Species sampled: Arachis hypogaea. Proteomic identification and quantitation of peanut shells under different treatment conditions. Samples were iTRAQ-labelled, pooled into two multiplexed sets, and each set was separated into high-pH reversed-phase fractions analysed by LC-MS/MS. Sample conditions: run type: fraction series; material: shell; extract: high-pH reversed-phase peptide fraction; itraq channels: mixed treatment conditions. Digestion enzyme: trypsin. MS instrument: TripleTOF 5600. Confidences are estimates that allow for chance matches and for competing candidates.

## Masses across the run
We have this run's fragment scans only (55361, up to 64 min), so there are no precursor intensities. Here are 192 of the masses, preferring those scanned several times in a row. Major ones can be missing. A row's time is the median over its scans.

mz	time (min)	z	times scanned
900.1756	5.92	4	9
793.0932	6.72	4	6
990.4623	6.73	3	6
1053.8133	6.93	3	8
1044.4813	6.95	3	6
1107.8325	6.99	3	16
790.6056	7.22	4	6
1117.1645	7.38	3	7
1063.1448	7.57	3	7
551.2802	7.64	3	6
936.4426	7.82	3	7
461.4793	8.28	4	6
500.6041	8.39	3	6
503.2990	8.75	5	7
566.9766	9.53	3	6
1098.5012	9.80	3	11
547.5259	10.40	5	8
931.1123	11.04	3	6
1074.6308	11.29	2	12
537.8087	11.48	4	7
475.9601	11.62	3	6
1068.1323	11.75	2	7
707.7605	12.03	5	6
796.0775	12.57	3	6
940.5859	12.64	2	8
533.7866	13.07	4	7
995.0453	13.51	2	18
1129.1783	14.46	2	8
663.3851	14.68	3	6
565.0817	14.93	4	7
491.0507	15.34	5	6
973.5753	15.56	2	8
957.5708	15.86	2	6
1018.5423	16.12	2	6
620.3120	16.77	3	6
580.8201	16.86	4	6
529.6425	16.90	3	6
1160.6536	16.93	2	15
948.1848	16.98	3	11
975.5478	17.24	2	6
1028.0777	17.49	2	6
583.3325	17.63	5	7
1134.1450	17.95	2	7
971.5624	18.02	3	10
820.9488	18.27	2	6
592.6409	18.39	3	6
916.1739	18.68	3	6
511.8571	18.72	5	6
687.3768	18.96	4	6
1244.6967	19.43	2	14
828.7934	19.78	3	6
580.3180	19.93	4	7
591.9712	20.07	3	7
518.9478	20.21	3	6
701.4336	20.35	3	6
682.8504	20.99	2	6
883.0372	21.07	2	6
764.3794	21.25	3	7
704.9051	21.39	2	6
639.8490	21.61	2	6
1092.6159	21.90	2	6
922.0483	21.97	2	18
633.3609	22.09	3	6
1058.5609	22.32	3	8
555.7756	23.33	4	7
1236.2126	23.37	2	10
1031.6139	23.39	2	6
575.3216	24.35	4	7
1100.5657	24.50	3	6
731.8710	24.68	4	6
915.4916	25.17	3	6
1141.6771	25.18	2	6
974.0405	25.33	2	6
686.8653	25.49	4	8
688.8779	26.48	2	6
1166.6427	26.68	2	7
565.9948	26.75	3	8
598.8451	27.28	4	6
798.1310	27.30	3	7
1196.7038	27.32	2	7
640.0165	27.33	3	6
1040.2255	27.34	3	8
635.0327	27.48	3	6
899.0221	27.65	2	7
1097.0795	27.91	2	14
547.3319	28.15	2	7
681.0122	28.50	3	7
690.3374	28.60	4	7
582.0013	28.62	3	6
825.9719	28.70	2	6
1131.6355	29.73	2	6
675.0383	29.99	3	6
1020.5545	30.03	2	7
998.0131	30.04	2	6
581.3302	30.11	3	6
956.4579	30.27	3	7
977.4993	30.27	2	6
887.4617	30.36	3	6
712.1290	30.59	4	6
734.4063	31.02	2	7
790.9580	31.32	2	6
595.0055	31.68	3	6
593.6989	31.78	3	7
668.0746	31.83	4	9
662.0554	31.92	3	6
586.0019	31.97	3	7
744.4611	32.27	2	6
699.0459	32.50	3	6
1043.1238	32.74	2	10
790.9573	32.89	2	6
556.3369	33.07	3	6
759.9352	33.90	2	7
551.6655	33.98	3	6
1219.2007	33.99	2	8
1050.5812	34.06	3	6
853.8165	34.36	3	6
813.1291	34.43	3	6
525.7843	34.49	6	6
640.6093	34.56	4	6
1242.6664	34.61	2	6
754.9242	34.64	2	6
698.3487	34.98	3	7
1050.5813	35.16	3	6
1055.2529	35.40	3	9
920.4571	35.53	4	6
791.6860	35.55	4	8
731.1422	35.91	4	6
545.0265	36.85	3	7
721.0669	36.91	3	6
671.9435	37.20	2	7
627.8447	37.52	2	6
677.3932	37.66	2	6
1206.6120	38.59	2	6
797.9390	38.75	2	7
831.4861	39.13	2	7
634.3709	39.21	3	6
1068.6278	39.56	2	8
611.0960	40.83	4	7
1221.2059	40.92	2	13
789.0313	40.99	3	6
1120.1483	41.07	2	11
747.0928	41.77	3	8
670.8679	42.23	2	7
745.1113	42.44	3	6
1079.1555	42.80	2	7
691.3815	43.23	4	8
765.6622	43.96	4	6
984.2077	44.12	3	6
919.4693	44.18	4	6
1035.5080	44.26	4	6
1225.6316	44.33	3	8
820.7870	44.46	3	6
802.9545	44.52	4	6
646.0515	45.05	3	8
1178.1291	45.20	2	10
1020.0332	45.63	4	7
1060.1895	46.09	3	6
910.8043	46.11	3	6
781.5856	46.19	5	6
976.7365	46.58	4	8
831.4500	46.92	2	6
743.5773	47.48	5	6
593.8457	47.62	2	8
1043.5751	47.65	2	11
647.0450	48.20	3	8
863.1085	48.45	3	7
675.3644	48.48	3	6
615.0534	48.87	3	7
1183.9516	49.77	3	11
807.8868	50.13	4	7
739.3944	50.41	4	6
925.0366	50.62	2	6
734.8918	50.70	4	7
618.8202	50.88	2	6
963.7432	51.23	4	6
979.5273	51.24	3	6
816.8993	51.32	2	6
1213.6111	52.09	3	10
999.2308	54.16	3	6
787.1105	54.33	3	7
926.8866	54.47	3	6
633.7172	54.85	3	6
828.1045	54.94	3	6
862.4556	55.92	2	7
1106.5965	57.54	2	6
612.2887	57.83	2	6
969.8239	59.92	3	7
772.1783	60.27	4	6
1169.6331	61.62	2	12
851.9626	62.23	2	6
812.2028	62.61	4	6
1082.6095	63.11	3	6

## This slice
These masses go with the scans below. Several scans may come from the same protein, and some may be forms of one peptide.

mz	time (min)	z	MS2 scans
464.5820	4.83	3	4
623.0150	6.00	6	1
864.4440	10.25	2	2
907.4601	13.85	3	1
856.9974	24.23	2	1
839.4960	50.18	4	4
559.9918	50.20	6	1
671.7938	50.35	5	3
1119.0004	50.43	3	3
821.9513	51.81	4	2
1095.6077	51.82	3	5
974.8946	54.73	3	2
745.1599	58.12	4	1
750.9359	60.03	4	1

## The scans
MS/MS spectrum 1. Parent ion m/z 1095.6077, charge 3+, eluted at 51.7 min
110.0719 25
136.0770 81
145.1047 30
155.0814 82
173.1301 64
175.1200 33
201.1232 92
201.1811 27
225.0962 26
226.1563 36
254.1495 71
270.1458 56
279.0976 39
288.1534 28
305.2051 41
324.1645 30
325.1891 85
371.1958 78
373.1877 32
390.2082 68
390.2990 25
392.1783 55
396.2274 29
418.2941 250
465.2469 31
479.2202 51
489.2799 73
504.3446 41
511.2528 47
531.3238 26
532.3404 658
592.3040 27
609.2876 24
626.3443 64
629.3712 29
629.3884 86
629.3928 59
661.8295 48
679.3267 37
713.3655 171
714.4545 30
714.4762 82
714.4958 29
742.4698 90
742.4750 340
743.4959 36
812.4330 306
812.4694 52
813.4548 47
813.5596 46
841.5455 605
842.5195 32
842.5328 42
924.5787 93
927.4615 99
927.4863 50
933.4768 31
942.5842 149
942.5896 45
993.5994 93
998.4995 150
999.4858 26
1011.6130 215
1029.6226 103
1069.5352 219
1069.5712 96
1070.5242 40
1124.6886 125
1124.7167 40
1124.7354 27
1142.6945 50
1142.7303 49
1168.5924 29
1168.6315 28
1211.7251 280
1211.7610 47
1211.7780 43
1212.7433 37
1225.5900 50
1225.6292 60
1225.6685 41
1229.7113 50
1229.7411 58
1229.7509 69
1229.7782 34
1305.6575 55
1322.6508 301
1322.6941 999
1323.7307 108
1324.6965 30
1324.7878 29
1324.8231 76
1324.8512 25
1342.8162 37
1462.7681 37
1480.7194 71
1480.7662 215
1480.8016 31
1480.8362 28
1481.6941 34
Peak labels:
110.07	imm. H
136.08	imm. Y
155.08	internal-PG
173.13	internal-VT-CO
175.12	y1+
201.12	internal-VT
225.10	internal-SH
254.15	internal-PGV
270.15	internal-VTS-H2O
279.10	internal-YD
288.15	internal-VTS
324.16	internal-VSH
325.19	internal-NPL
373.19	y3-NH3+
390.21	y3+
390.30	a1+
392.18	internal-LYD
418.29	b1+
489.28	y4+
504.34	a2+
511.25	internal-PGVAAD
532.34	b2+
626.34	y5+
629.39	b3+
713.37	y6+
714.48	a4+
742.48	b4+
812.43	y7+
841.55	b5+
924.58	b6-H2O+
927.46	y8+
942.59	b6+
998.50	y9+
1011.61	b7-H2O+
1029.62	b7+
1069.54	y10+
1124.69	b8-H2O+
1142.69	b8+
1168.59	y11+
1211.73	b9-H2O+
1225.63	y12+
1229.74	b9+
1305.66	y13-NH3+
1322.69	y13+
1324.82	b10-H2O+
1342.82	b10+
1480.77	y15+
Matches: {"(+304.21)-LNPLVTSLSLYDIAGTPGVAADVSHVNTR": "99%"}

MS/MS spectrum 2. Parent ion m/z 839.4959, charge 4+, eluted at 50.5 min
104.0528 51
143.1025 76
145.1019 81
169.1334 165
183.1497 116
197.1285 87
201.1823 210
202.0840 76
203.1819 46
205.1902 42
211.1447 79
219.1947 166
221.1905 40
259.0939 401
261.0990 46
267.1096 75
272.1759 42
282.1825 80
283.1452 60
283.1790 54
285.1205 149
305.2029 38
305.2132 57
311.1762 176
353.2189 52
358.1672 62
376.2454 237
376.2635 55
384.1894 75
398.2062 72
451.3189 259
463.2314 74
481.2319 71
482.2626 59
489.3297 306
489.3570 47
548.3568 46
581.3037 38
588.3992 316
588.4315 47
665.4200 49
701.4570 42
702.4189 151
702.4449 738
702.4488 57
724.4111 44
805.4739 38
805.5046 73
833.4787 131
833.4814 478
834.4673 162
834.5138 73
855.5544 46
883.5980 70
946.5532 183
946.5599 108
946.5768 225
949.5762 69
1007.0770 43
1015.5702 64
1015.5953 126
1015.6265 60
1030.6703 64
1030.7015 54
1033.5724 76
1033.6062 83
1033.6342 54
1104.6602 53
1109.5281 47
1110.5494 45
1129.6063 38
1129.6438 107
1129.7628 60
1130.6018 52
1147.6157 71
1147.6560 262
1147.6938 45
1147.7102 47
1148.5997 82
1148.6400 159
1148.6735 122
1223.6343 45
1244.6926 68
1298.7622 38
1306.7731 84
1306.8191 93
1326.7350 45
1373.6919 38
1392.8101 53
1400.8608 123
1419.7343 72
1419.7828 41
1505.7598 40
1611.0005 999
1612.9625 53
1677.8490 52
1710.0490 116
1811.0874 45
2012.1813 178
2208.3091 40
Peak labels:
104.05	imm. M
169.13	internal-PV-CO
183.15	internal-PI-CO
197.13	internal-PV
211.14	internal-PI
282.18	internal-PIA
305.21	whole tag
353.22	internal-PIAA
376.25	b1+
451.32	y1+
482.26	internal-PIAAE
489.33	b2+
588.40	b3+
665.42	y6++
702.44	b4+
833.48	b5+
855.55	y10++
946.58	b6+
949.58	y12++
1015.60	b7-H2O+
1030.70	y3+
1033.61	b7+
1104.66	y15++
1129.64	b8-H2O+
1129.76	y4+
1130.60	b8-NH3+
1147.66	b8+
1244.69	b9+
1326.74	b10-NH3+
1400.86	y7+
1611.00	y9+
1710.05	y10+
2012.18	y13+
2208.31	y15+
Matches: {"(+304.21)-ALVNMISNPVNSTVPIAAEVFK(+304.21)K(+304.21)": "99%"}

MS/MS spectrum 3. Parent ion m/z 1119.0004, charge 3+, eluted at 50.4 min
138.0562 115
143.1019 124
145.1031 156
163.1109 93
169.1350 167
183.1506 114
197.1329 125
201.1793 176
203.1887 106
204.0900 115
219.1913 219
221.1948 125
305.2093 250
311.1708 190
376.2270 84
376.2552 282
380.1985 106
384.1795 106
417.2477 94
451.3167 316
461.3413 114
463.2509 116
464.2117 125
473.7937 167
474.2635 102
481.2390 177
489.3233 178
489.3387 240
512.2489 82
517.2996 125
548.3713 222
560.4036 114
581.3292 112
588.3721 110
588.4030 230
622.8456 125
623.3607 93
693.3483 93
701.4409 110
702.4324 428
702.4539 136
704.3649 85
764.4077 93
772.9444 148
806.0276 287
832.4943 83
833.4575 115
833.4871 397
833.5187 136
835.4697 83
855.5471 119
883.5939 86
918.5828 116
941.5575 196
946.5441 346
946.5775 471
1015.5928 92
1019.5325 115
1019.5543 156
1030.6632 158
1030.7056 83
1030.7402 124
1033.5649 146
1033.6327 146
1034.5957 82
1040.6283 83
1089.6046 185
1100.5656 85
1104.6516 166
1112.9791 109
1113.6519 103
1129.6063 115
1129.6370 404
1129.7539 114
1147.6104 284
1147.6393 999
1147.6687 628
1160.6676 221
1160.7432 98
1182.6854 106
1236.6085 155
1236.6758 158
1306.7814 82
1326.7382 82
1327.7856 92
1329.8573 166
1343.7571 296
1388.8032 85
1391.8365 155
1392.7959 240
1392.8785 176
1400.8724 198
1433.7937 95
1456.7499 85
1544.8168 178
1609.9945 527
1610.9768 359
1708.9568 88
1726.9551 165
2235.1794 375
The same neutral mass as scan 2, in a different charge state and at about the same time. The peaks in common include that scan's b8+, y1+, y3+, y4+, y7+, y9+, y10++ and y15++.
Peak labels:
311.17	internal-NPV
376.26	b1+
451.32	y1+
461.34	a2+
489.34	b2+
560.40	a3+
581.33	internal-PIAAEV
588.40	b3+
702.45	b4+
833.49	b5+
855.55	y10++
946.58	b6+
1015.59	b7-H2O+
1030.71	y3+
1104.65	y15++
1112.98	precursor-H2O+++
1129.64	b8-H2O+
1129.75	y4+
1147.64	b8+
1326.74	b10-NH3+
1329.86	y6+
1343.76	b10+
1400.87	y7+
1433.79	y21++
1544.82	b12+
1610.98	y9+
1726.96	b14-H2O+
Matches: {"(+304.21)-ALVNMISNPVNSTVPIAAEVFK(+304.21)K(+304.21)": "99%"}

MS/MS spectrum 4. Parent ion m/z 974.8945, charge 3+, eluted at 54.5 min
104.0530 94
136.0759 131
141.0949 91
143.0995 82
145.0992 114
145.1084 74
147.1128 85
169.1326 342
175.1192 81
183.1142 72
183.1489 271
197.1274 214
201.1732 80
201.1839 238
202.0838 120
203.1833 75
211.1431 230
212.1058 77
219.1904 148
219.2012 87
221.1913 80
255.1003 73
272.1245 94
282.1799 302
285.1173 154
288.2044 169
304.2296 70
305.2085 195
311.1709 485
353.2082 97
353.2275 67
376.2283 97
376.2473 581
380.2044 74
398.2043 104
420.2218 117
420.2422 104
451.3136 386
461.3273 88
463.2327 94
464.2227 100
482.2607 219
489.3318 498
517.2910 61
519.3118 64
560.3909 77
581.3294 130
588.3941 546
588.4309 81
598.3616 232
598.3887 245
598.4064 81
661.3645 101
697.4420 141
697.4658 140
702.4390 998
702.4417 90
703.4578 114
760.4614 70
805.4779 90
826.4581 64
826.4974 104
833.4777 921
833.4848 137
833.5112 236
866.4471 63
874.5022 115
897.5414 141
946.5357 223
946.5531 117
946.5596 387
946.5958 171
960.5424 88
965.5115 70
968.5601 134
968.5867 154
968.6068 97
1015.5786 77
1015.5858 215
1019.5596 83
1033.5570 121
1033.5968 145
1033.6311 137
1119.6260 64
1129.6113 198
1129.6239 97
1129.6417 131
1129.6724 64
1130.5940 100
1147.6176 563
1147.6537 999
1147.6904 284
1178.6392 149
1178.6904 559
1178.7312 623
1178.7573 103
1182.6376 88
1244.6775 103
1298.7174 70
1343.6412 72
Compared with scan 2, the neutral mass is about 432.29 Da lighter. Shared peaks include scan 2's b3+, b4+, b5+, b6+, b7+, b8+, b9+ and y1+. Moved by the same mass: that scan's y4+ to 697.47 (y3+ here), y7+ to 968.56 (y6+ here), y9+ to 1178.69 (y8+ here).
Peak labels:
104.05	imm. M
272.12	internal-AAE
282.18	internal-PIA
305.21	whole tag
311.17	internal-NPV
376.25	b1+
398.20	internal-SNPV
451.31	y1+
482.26	internal-PIAAE
489.33	b2+
581.33	internal-PIAAEV
588.39	b3+
598.39	y2+
697.47	y3+
702.44	b4+
826.50	y4+
833.48	b5+
897.54	y5+
946.56	b6+
968.56	y6+
1015.59	b7-H2O+
1033.60	b7+
1129.64	b8-H2O+
1147.65	b8+
1178.69	y8+
1244.68	b9+
Matches: {"(+304.21)-ALVNMISNPVNSTVPIAAEVFK(+304.21)": "99%"}

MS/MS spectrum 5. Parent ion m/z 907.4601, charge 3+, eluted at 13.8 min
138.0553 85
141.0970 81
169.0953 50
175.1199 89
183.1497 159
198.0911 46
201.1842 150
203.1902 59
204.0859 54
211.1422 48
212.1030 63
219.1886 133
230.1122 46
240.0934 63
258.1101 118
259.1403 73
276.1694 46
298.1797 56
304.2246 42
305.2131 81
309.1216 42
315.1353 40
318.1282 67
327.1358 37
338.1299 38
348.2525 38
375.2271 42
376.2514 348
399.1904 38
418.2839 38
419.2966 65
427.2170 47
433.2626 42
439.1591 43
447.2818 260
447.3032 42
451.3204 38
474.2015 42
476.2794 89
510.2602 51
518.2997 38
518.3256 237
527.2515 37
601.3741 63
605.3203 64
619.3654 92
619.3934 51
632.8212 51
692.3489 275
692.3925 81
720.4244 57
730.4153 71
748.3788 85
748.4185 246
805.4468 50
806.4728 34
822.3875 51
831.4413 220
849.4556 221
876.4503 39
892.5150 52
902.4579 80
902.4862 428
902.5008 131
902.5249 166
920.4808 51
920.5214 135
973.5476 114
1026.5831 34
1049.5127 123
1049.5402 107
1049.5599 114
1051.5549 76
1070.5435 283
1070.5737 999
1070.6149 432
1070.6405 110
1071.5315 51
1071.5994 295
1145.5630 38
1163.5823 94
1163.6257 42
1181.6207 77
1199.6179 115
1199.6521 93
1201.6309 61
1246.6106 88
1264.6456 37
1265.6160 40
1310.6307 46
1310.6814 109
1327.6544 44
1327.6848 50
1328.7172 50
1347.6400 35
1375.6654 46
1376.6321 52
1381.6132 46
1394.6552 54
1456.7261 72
Peak labels:
169.10	internal-PA
175.12	y1+
183.15	internal-PI-CO
211.14	internal-PI
230.11	internal-EQ-CO
258.11	internal-EQ
259.14	y2-NH3+
276.17	y2+
305.21	whole tag
318.13	internal-SET
348.25	a1+
376.25	b1+
419.30	a2+
427.22	internal-PISE
447.28	b2+
476.28	y4+
518.33	b3+
605.32	y5+
619.37	b4+
692.35	y6+
730.42	b5-H2O+
748.42	b5+
805.45	y7+
831.44	b6-H2O+
849.46	b6+
902.49	b7-H2O+
902.50	y8+
920.48	b7+
973.55	y9+
1049.54	b8+
1070.57	y10+
1145.56	b9-H2O+
1163.58	b9+
1181.62	y11-H2O+
1199.62	y11+
1246.61	b10-H2O+
1264.65	b10+
1310.68	y12-NH3+
1327.68	y12+
1375.67	b11-H2O+
1376.63	b11-NH3+
1456.73	y13+
Matches: {"(+304.21)-AAATETAENTEQEPAPISETVTR": "99%"}

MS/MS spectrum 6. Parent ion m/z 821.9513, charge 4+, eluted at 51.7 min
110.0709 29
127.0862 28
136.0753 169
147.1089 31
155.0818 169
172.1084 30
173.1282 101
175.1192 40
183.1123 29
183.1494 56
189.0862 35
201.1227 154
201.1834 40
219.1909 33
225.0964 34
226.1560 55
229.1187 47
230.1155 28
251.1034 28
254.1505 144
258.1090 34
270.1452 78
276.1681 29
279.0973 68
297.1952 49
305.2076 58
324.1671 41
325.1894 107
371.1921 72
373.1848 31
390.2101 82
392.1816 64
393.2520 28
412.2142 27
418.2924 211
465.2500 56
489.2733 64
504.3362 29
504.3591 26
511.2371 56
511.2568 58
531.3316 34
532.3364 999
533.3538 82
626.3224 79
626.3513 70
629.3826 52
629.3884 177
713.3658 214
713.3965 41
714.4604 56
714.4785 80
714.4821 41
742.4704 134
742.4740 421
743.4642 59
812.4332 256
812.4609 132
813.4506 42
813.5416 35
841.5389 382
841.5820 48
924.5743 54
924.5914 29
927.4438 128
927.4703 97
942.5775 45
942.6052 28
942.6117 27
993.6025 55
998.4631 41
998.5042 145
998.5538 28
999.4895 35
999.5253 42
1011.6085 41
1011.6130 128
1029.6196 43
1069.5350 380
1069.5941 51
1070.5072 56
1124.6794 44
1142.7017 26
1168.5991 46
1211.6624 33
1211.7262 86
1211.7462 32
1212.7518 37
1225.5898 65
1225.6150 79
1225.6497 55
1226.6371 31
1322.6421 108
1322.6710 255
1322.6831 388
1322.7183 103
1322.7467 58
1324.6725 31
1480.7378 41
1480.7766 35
Same neutral mass as scan 1, in a different charge state and at about the same time. Recurring here: scan 1's y7+, y8+, y9+, y10+, y11+, y12+, y13+ and y15+.
Peak labels:
110.07	imm. H
127.09	internal-PG-CO
136.08	imm. Y
155.08	internal-PG
173.13	internal-VT-CO
175.12	y1+
183.11	internal-VT-H2O
189.09	internal-TS
201.12	internal-VT
225.10	internal-SH
229.12	internal-DI
251.10	internal-YD-CO
254.15	internal-PGV
258.11	internal-AAD
276.17	y2+
279.10	internal-YD
324.17	internal-VSH
373.18	y3-NH3+
390.21	y3+
392.18	internal-LYD
418.29	b1+
489.27	y4+
504.34	a2+
532.34	b2+
629.39	b3+
713.37	y6+
714.48	a4+
742.47	b4+
812.43	y7+
813.54	a5+
841.54	b5+
924.57	b6-H2O+
927.47	y8+
942.61	b6+
998.50	y9+
1011.61	b7-H2O+
1029.62	b7+
1069.54	y10+
1124.68	b8-H2O+
1142.70	b8+
1168.60	y11+
1211.73	b9-H2O+
1225.62	y12+
1322.68	y13+
1480.74	y15+
Matches: {"(+304.21)-LNPLVTSLSLYDIAGTPGVAADVSHVNTR": "99%"}

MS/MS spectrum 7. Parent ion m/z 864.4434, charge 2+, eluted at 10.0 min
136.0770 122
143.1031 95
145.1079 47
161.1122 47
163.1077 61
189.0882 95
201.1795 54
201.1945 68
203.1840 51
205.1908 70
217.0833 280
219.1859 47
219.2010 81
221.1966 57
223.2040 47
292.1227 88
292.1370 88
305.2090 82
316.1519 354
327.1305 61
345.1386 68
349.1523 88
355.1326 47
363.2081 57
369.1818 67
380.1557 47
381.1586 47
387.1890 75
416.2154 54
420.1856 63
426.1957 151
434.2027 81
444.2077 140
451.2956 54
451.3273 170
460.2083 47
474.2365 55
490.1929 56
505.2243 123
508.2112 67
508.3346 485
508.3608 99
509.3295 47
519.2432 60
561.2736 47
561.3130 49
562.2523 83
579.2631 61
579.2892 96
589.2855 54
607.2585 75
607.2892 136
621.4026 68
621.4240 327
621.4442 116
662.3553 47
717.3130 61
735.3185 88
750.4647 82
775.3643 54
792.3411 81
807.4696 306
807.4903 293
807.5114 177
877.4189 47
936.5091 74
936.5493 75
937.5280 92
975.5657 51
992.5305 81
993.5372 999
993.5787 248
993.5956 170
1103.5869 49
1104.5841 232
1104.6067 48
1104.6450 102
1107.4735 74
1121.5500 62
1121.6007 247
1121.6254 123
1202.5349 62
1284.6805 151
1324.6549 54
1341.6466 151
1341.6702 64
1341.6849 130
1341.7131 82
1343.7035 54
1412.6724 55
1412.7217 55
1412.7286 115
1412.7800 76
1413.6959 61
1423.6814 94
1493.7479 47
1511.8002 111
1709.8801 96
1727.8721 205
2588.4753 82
Peak labels:
136.08	imm. Y
189.09	a2+
217.08	b2+
316.15	b3+
349.15	internal-GYQ
369.18	b4-H2O+
387.19	b4+
416.22	a5+
420.19	internal-AGYQ
426.20	b5-H2O+
444.21	b5+
508.33	y2+
561.31	y8++
621.42	y3+
662.36	y10-H2O++
717.31	b7-H2O+
735.32	b7+
750.46	y4+
792.34	b8+
807.49	y5+
993.54	y7+
1103.59	y8-H2O+
1104.58	y8-NH3+
1107.47	b11+
1121.60	y8+
1202.53	b12-H2O+
1284.68	y9+
1324.65	y10-NH3+
1341.68	y10+
1412.73	y11+
1511.80	y12+
1727.87	precursor+
Matches: {"SEVAGYQGEGELGK(+304.21)": "99%"}

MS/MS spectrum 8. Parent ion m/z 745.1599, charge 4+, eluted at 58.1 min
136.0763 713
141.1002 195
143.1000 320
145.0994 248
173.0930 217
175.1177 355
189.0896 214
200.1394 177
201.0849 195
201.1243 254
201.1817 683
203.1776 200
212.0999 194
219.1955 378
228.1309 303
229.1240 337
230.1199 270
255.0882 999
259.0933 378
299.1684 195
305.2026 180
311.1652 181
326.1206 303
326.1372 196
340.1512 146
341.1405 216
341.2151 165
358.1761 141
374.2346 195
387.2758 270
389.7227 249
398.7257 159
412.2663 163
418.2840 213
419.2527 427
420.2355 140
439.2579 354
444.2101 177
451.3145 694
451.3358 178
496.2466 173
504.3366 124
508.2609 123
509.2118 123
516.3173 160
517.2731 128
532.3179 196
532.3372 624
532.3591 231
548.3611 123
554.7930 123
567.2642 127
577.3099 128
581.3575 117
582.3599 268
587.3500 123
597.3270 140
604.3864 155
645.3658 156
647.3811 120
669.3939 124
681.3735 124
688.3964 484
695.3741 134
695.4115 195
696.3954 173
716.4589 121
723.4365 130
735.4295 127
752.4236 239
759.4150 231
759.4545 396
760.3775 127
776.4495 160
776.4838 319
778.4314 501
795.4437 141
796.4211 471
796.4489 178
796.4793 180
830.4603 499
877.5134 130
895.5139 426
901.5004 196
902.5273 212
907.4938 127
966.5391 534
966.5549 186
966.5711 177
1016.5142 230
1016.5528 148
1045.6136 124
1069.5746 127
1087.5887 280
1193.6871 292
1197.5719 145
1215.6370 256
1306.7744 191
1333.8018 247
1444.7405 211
Peak labels:
136.08	imm. Y
175.12	y1+
299.17	internal-AIN
341.22	internal-INL
387.28	y3+
419.25	b1+
504.34	a2+
516.32	y4+
532.34	b2+
587.35	y5+
688.40	y6+
695.41	b3+
778.43	b4-H2O+
796.45	b4+
830.46	y8+
877.51	b5-H2O+
895.51	b5+
901.50	y9+
966.55	b6+
1016.55	y10+
1069.57	y11-H2O+
1087.59	y11+
1193.69	b8+
1215.64	y12+
1306.77	b9+
1444.74	y14+
Matches: {"(+304.21)-NLYTVAINLVQTQQADAAATAEVLR": "99%"}

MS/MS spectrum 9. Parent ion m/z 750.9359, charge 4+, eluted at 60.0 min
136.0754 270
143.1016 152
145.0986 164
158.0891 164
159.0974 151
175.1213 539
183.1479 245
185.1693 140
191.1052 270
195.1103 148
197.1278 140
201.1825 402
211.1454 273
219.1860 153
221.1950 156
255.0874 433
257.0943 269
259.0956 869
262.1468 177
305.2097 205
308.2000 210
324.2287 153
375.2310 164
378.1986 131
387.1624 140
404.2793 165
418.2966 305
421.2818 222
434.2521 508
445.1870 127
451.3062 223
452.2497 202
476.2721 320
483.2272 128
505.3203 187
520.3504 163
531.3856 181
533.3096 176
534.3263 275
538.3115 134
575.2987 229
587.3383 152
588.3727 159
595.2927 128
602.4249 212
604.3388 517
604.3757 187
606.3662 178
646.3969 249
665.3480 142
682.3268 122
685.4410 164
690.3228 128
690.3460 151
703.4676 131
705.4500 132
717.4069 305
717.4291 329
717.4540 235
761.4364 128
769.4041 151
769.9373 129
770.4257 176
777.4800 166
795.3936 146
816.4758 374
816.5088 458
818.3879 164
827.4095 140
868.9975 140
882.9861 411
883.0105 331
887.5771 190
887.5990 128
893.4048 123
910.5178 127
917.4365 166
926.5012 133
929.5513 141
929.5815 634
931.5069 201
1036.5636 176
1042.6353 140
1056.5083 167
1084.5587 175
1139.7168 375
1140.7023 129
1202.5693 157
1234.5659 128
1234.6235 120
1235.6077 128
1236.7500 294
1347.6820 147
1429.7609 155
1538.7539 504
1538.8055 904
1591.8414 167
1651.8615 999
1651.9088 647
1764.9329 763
Peak labels:
136.08	imm. Y
175.12	y1+
262.15	y2+
305.21	whole tag
324.23	internal-ILP
375.23	y3+
378.20	internal-LTY
387.16	internal-RDD
421.28	internal-ILPP
434.25	b1+
505.32	a2+
520.35	internal-PPIIV
604.34	y5+
646.40	b3+
717.43	y6+
816.51	y7+
882.99	b12++
910.52	b5+
929.58	y8+
931.51	b13++
1036.56	b15++
1139.72	y10+
1236.75	y11+
1538.81	b10+
1651.86	b11+
Matches: {"(+304.21)-EVLTYIERDDILPPIIVLQTLSR": "99%"}

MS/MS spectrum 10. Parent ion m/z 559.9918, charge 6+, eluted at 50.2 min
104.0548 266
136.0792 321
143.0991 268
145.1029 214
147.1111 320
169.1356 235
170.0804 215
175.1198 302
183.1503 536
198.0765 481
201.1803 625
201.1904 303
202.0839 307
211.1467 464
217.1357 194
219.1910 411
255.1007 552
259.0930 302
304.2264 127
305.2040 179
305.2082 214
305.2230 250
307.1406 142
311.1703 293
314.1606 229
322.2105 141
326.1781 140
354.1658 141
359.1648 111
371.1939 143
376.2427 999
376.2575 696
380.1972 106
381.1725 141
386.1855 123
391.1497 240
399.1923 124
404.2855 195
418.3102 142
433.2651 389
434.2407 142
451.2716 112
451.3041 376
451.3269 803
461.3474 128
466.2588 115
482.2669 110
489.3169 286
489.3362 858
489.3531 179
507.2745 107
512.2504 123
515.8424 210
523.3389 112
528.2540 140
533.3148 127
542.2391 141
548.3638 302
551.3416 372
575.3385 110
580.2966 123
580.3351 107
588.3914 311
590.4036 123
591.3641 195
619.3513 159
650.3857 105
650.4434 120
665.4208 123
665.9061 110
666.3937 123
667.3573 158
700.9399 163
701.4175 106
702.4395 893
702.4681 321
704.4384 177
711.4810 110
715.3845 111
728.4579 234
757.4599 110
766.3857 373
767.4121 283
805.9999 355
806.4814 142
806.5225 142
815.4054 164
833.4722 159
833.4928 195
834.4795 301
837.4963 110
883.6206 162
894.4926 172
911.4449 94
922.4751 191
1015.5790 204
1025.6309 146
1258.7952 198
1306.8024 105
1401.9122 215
Same neutral mass as scan 2, in a different charge state and at about the same time. Recurring here: that scan's b1+, b2+, b3+, b4+, b5+, y1+ and y6++.
Peak labels:
104.05	imm. M
311.17	internal-NPV
371.19	internal-AAEV
376.24	b1+
451.33	y1+
461.35	a2+
489.34	b2+
515.84	y3++
588.39	b3+
665.42	y6++
700.94	y7++
702.44	b4+
704.44	y14+++
806.00	y9++
833.49	b5+
883.62	y2+
1015.58	b7-H2O+
1258.80	y5+
Matches: {"(+304.21)-ALVNMISNPVNSTVPIAAEVFK(+304.21)K(+304.21)": "99%"}

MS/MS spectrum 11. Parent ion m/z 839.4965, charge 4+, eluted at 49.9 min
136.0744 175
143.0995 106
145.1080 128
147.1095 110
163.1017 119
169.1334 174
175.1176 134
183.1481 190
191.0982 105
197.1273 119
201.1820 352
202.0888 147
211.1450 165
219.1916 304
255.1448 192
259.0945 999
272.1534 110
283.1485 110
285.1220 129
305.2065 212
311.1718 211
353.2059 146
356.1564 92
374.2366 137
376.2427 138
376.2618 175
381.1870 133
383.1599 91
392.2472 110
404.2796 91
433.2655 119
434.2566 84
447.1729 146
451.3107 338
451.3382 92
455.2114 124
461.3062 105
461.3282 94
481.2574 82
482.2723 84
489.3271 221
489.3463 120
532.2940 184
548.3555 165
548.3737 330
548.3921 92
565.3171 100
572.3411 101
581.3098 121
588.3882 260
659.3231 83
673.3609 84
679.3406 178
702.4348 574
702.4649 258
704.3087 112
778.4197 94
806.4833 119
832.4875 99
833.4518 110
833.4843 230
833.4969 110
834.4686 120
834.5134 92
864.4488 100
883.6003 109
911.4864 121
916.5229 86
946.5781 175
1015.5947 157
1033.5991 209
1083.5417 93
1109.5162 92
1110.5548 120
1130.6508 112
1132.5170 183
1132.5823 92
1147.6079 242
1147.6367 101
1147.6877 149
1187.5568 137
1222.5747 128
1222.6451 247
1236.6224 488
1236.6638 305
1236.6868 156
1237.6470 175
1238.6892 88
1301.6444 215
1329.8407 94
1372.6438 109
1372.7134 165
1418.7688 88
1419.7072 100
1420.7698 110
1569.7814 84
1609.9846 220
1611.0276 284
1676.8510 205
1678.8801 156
The same precursor as scan 2. Recurring here: scan 2's b2+, b4+, b5+, b6+, b7+, b8+, y1+ and y9+.
Peak labels:
376.24	b1+
451.31	y1+
489.33	b2+
702.43	b4+
833.48	b5+
946.58	b6+
1015.59	b7-H2O+
1033.60	b7+
1147.64	b8+
1329.84	y6+
1611.03	y9+
Matches: {"(+304.21)-ALVNMISNPVNSTVPIAAEVFK(+304.21)K(+304.21)": "90%"}

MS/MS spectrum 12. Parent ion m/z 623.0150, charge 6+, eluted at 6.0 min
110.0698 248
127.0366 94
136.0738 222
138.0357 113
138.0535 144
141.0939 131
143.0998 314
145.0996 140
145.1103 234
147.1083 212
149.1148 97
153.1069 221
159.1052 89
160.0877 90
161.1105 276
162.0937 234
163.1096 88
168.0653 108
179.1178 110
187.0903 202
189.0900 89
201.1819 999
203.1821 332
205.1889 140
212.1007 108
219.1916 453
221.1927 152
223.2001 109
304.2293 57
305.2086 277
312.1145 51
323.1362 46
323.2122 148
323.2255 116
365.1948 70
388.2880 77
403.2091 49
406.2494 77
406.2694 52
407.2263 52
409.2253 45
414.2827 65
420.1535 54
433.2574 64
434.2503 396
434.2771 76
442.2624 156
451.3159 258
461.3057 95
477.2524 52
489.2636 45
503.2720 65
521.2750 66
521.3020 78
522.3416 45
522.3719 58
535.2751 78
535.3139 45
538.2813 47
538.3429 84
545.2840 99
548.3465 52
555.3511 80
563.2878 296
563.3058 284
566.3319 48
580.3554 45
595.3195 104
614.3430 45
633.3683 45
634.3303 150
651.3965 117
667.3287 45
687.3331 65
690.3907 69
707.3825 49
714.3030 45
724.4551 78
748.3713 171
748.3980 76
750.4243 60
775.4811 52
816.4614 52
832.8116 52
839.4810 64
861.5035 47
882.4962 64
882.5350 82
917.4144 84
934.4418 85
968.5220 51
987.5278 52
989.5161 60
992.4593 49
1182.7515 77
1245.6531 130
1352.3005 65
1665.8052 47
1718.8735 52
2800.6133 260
Peak labels:
110.07	imm. H
305.21	whole tag
434.25	b1+
451.32	y1+
545.28	b2-H2O+
563.31	b2+
580.36	y2+
634.33	b3+
651.40	y3+
707.38	y7-NH3++
748.37	b4+
2800.61	y16+
Matches: {"(+304.21)-EEANANK(+304.21)AHMLQPIFAK(+304.21)M(+15.99)EAEK(+304.21)": "50%", "(+304.21)-EEANANK(+304.21)AHM(+15.99)LQPIFAK(+304.21)MEAEK(+304.21)": "35%"}
The fragments leave the site open.

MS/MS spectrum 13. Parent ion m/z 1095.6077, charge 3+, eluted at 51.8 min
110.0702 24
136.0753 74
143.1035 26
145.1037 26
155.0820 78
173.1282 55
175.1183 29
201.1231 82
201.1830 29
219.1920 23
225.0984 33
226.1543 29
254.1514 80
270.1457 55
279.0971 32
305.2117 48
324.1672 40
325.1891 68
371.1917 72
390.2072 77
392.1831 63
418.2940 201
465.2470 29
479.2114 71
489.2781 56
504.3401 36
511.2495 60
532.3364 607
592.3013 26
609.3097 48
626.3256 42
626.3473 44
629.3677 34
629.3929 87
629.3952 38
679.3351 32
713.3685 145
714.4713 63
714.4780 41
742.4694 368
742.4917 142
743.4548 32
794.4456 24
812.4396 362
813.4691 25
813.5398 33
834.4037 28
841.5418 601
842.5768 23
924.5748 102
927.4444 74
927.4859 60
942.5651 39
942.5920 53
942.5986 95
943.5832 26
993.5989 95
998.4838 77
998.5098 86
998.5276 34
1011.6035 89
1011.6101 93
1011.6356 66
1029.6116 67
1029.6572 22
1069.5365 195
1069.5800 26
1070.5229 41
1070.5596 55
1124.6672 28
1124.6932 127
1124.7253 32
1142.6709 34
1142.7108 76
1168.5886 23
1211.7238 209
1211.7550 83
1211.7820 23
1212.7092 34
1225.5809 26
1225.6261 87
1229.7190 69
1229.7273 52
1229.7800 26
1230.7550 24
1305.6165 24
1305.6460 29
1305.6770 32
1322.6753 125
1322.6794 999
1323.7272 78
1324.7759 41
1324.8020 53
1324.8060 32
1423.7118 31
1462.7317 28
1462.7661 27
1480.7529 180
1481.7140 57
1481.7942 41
Same precursor as scan 1 and at about the same time. The peaks in common include scan 1's y6+, y7+, y9+, y10+, y11+, y12+, y13+ and y15+.
Peak labels:
110.07	imm. H
136.08	imm. Y
155.08	internal-PG
173.13	internal-VT-CO
175.12	y1+
201.12	internal-VT
225.10	internal-SH
254.15	internal-PGV
279.10	internal-YD
305.21	whole tag
324.17	internal-VSH
325.19	internal-NPL
390.21	y3+
392.18	internal-LYD
418.29	b1+
479.21	internal-SLYD
489.28	y4+
504.34	a2+
511.25	internal-PGVAAD
532.34	b2+
609.31	y5-NH3+
626.35	y5+
629.39	b3+
713.37	y6+
714.48	a4+
742.47	b4+
812.44	y7+
841.54	b5+
924.57	b6-H2O+
942.59	b6+
998.51	y9+
1011.61	b7-H2O+
1029.61	b7+
1069.54	y10+
1124.69	b8-H2O+
1142.71	b8+
1168.59	y11+
1211.72	b9-H2O+
1212.71	b9-NH3+
1225.63	y12+
1229.73	b9+
1305.65	y13-NH3+
1322.68	y13+
1324.81	b10-H2O+
1423.71	y14+
1462.73	y15-H2O+
1480.75	y15+
Matches: {"(+304.21)-LNPLVTSLSLYDIAGTPGVAADVSHVNTR": "99%"}

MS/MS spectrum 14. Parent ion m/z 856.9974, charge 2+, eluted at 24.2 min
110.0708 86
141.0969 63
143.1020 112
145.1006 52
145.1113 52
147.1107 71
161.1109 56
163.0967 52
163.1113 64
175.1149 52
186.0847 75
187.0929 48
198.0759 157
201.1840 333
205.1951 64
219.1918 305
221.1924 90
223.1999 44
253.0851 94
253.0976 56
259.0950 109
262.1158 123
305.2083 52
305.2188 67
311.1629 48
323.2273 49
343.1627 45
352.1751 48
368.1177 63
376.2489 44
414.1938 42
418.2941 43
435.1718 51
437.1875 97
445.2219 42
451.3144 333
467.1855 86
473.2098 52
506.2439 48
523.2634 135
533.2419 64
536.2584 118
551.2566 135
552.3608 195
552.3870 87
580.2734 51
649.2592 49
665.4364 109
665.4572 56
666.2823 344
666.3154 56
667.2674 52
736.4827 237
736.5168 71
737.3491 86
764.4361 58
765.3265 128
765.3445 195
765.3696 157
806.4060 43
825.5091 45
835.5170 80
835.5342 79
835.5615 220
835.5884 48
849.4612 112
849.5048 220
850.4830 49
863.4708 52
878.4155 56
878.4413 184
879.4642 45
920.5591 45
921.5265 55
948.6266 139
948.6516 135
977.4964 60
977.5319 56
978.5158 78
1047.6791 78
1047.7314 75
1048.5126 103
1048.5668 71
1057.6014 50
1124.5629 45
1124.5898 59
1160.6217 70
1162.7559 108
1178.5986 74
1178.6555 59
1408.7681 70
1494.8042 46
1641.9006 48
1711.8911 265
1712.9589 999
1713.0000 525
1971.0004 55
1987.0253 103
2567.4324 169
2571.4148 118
Peak labels:
110.07	imm. H
186.08	b2+
343.16	internal-NLD
368.12	internal-DHD
414.19	b4+
451.31	y1+
467.19	internal-DHDV
523.26	a5+
533.24	b5-H2O+
551.26	b5+
552.36	y2+
649.26	b6-NH3+
665.46	y3+
666.28	b6+
736.48	y4+
737.35	a7+
765.34	b7+
835.56	y5+
878.44	b8+
948.65	y6+
977.50	b9+
1162.76	y8+
Matches: {"ANLDHDVIVALTK(+304.21)": "99%"}

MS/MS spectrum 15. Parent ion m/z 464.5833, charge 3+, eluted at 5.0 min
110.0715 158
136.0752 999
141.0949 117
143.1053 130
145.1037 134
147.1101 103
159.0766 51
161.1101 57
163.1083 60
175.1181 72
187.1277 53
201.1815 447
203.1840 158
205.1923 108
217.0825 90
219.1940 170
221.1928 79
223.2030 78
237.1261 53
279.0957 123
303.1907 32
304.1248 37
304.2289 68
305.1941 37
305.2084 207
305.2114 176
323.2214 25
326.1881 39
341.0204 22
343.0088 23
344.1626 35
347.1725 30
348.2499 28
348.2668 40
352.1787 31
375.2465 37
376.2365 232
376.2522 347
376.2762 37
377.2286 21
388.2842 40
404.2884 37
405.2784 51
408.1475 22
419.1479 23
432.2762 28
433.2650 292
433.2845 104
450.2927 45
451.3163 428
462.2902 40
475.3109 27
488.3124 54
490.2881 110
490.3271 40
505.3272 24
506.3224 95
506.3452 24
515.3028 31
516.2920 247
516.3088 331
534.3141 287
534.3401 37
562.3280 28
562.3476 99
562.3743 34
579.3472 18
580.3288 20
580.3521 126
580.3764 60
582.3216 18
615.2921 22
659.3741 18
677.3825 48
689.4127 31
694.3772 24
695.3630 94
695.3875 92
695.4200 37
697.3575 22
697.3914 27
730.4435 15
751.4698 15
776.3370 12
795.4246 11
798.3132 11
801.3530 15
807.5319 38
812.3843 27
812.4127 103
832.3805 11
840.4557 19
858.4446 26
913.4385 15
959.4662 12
Peak labels:
136.08	imm. Y
159.08	internal-GT
279.10	internal-YD
305.21	whole tag
348.25	a1+
376.25	b1+
405.28	a2+
433.27	b2+
451.32	y1+
506.32	a3+
516.31	b3-H2O+
534.31	b3+
562.35	y2-H2O+
580.35	y2+
677.38	y3-H2O+
695.39	y3+
697.39	b4+
812.41	b5+
840.46	y4-H2O+
858.44	y4+
Matches: {"(+304.21)-AGTYDEK(+304.21)": "98%"}

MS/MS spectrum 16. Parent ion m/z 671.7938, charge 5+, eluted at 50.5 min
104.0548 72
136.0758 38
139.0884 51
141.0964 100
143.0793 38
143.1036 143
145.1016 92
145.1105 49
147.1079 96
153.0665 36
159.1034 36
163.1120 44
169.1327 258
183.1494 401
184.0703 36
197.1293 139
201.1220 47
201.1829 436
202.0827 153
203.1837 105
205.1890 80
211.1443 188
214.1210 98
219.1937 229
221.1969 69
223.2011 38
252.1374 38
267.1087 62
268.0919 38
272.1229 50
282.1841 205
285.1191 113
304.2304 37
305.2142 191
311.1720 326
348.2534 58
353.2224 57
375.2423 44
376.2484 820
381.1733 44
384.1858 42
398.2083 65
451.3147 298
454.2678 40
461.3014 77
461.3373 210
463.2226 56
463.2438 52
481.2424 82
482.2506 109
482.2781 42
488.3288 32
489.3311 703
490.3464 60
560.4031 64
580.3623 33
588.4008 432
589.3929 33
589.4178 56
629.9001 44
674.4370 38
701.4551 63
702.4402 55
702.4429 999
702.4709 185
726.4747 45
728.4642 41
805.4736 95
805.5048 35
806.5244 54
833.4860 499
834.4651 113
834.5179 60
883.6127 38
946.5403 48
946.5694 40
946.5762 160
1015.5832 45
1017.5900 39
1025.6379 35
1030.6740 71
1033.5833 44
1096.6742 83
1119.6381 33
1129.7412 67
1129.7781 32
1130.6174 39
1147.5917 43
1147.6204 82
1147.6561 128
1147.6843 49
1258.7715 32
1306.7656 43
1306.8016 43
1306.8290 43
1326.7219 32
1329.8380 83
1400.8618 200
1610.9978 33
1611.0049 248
The same neutral mass as scan 2, at another charge and at about the same time. The peaks in common include scan 2's b5+, b6+, b7+, b8+, y1+, y4+, y7+ and y9+.
Peak labels:
104.05	imm. M
143.08	internal-AA
169.13	internal-PV-CO
183.15	internal-PI-CO
184.07	internal-SN-H2O
197.13	internal-PV
201.12	internal-IS
202.08	internal-SN
211.14	internal-PI
272.12	internal-AAE
305.21	whole tag
311.17	internal-NPV
348.25	a1+
376.25	b1+
451.31	y1+
461.34	a2+
489.33	b2+
560.40	a3+
588.40	b3+
629.90	y5++
702.44	b4+
833.49	b5+
883.61	y2+
946.57	b6+
1015.58	b7-H2O+
1030.67	y3+
1033.58	b7+
1119.64	a8+
1129.74	y4+
1130.62	b8-NH3+
1147.66	b8+
1326.72	b10-NH3+
1329.84	y6+
1400.86	y7+
1611.00	y9+
Matches: {"(+304.21)-ALVNMISNPVNSTVPIAAEVFK(+304.21)K(+304.21)": "99%"}

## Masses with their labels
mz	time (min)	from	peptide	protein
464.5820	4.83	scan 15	(+304.21)-AGTYDEK(+304.21)	Malate dehydrogenase (A0A445A3S6)
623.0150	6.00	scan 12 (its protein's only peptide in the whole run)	(+304.21)-EEANANK(+304.21)AHMLQPIFAK(+304.21)M(+15.99)EAEK(+304.21) (site uncertain)	RSE1/DDB1/CPSF1 C-terminal domain-containing protein (A0A445D589) (rests on one peptide)
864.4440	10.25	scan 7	SEVAGYQGEGELGK(+304.21)	Malate dehydrogenase (A0A445A3S6)
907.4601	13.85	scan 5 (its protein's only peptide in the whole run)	(+304.21)-AAATETAENTEQEPAPISETVTR	Proton pump-interactor (A0A445B0V3) (rests on one peptide)
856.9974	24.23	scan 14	ANLDHDVIVALTK(+304.21)	Malate dehydrogenase (A0A445A3S6)
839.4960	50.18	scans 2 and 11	(+304.21)-ALVNMISNPVNSTVPIAAEVFK(+304.21)K(+304.21)	Malate dehydrogenase (A0A445A3S6)
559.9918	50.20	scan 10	(+304.21)-ALVNMISNPVNSTVPIAAEVFK(+304.21)K(+304.21)	Malate dehydrogenase (A0A445A3S6)
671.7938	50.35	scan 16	(+304.21)-ALVNMISNPVNSTVPIAAEVFK(+304.21)K(+304.21)	Malate dehydrogenase (A0A445A3S6)
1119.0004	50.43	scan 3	(+304.21)-ALVNMISNPVNSTVPIAAEVFK(+304.21)K(+304.21)	Malate dehydrogenase (A0A445A3S6)
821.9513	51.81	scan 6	(+304.21)-LNPLVTSLSLYDIAGTPGVAADVSHVNTR	Malate dehydrogenase (A0A445A3S6)
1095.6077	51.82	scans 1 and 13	(+304.21)-LNPLVTSLSLYDIAGTPGVAADVSHVNTR	Malate dehydrogenase (A0A445A3S6)
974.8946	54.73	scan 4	(+304.21)-ALVNMISNPVNSTVPIAAEVFK(+304.21)	Malate dehydrogenase (A0A445A3S6)
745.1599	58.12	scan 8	(+304.21)-NLYTVAINLVQTQQADAAATAEVLR	Vacuolar protein sorting-associated protein 11 homolog (A0A445EBG8)
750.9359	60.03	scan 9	(+304.21)-EVLTYIERDDILPPIIVLQTLSR	Vacuolar protein sorting-associated protein 11 homolog (A0A445EBG8)

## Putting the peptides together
- Scans 1, 2, 3, 4, 6, 7, 10, 11, 13, 14, 15 and 16: 6 peptides of Malate dehydrogenase (Ahy_B03g066347, A0A445A3S6). These scans cover residues 55-97, 144-173 and 225-237 of its 345 residues.
- Scans 8 and 9: 2 peptides of Vacuolar protein sorting-associated protein 11 homolog (Ahy_A02g006981, A0A445EBG8). These scans cover residues 462-486 and 883-905 of its 1069 residues.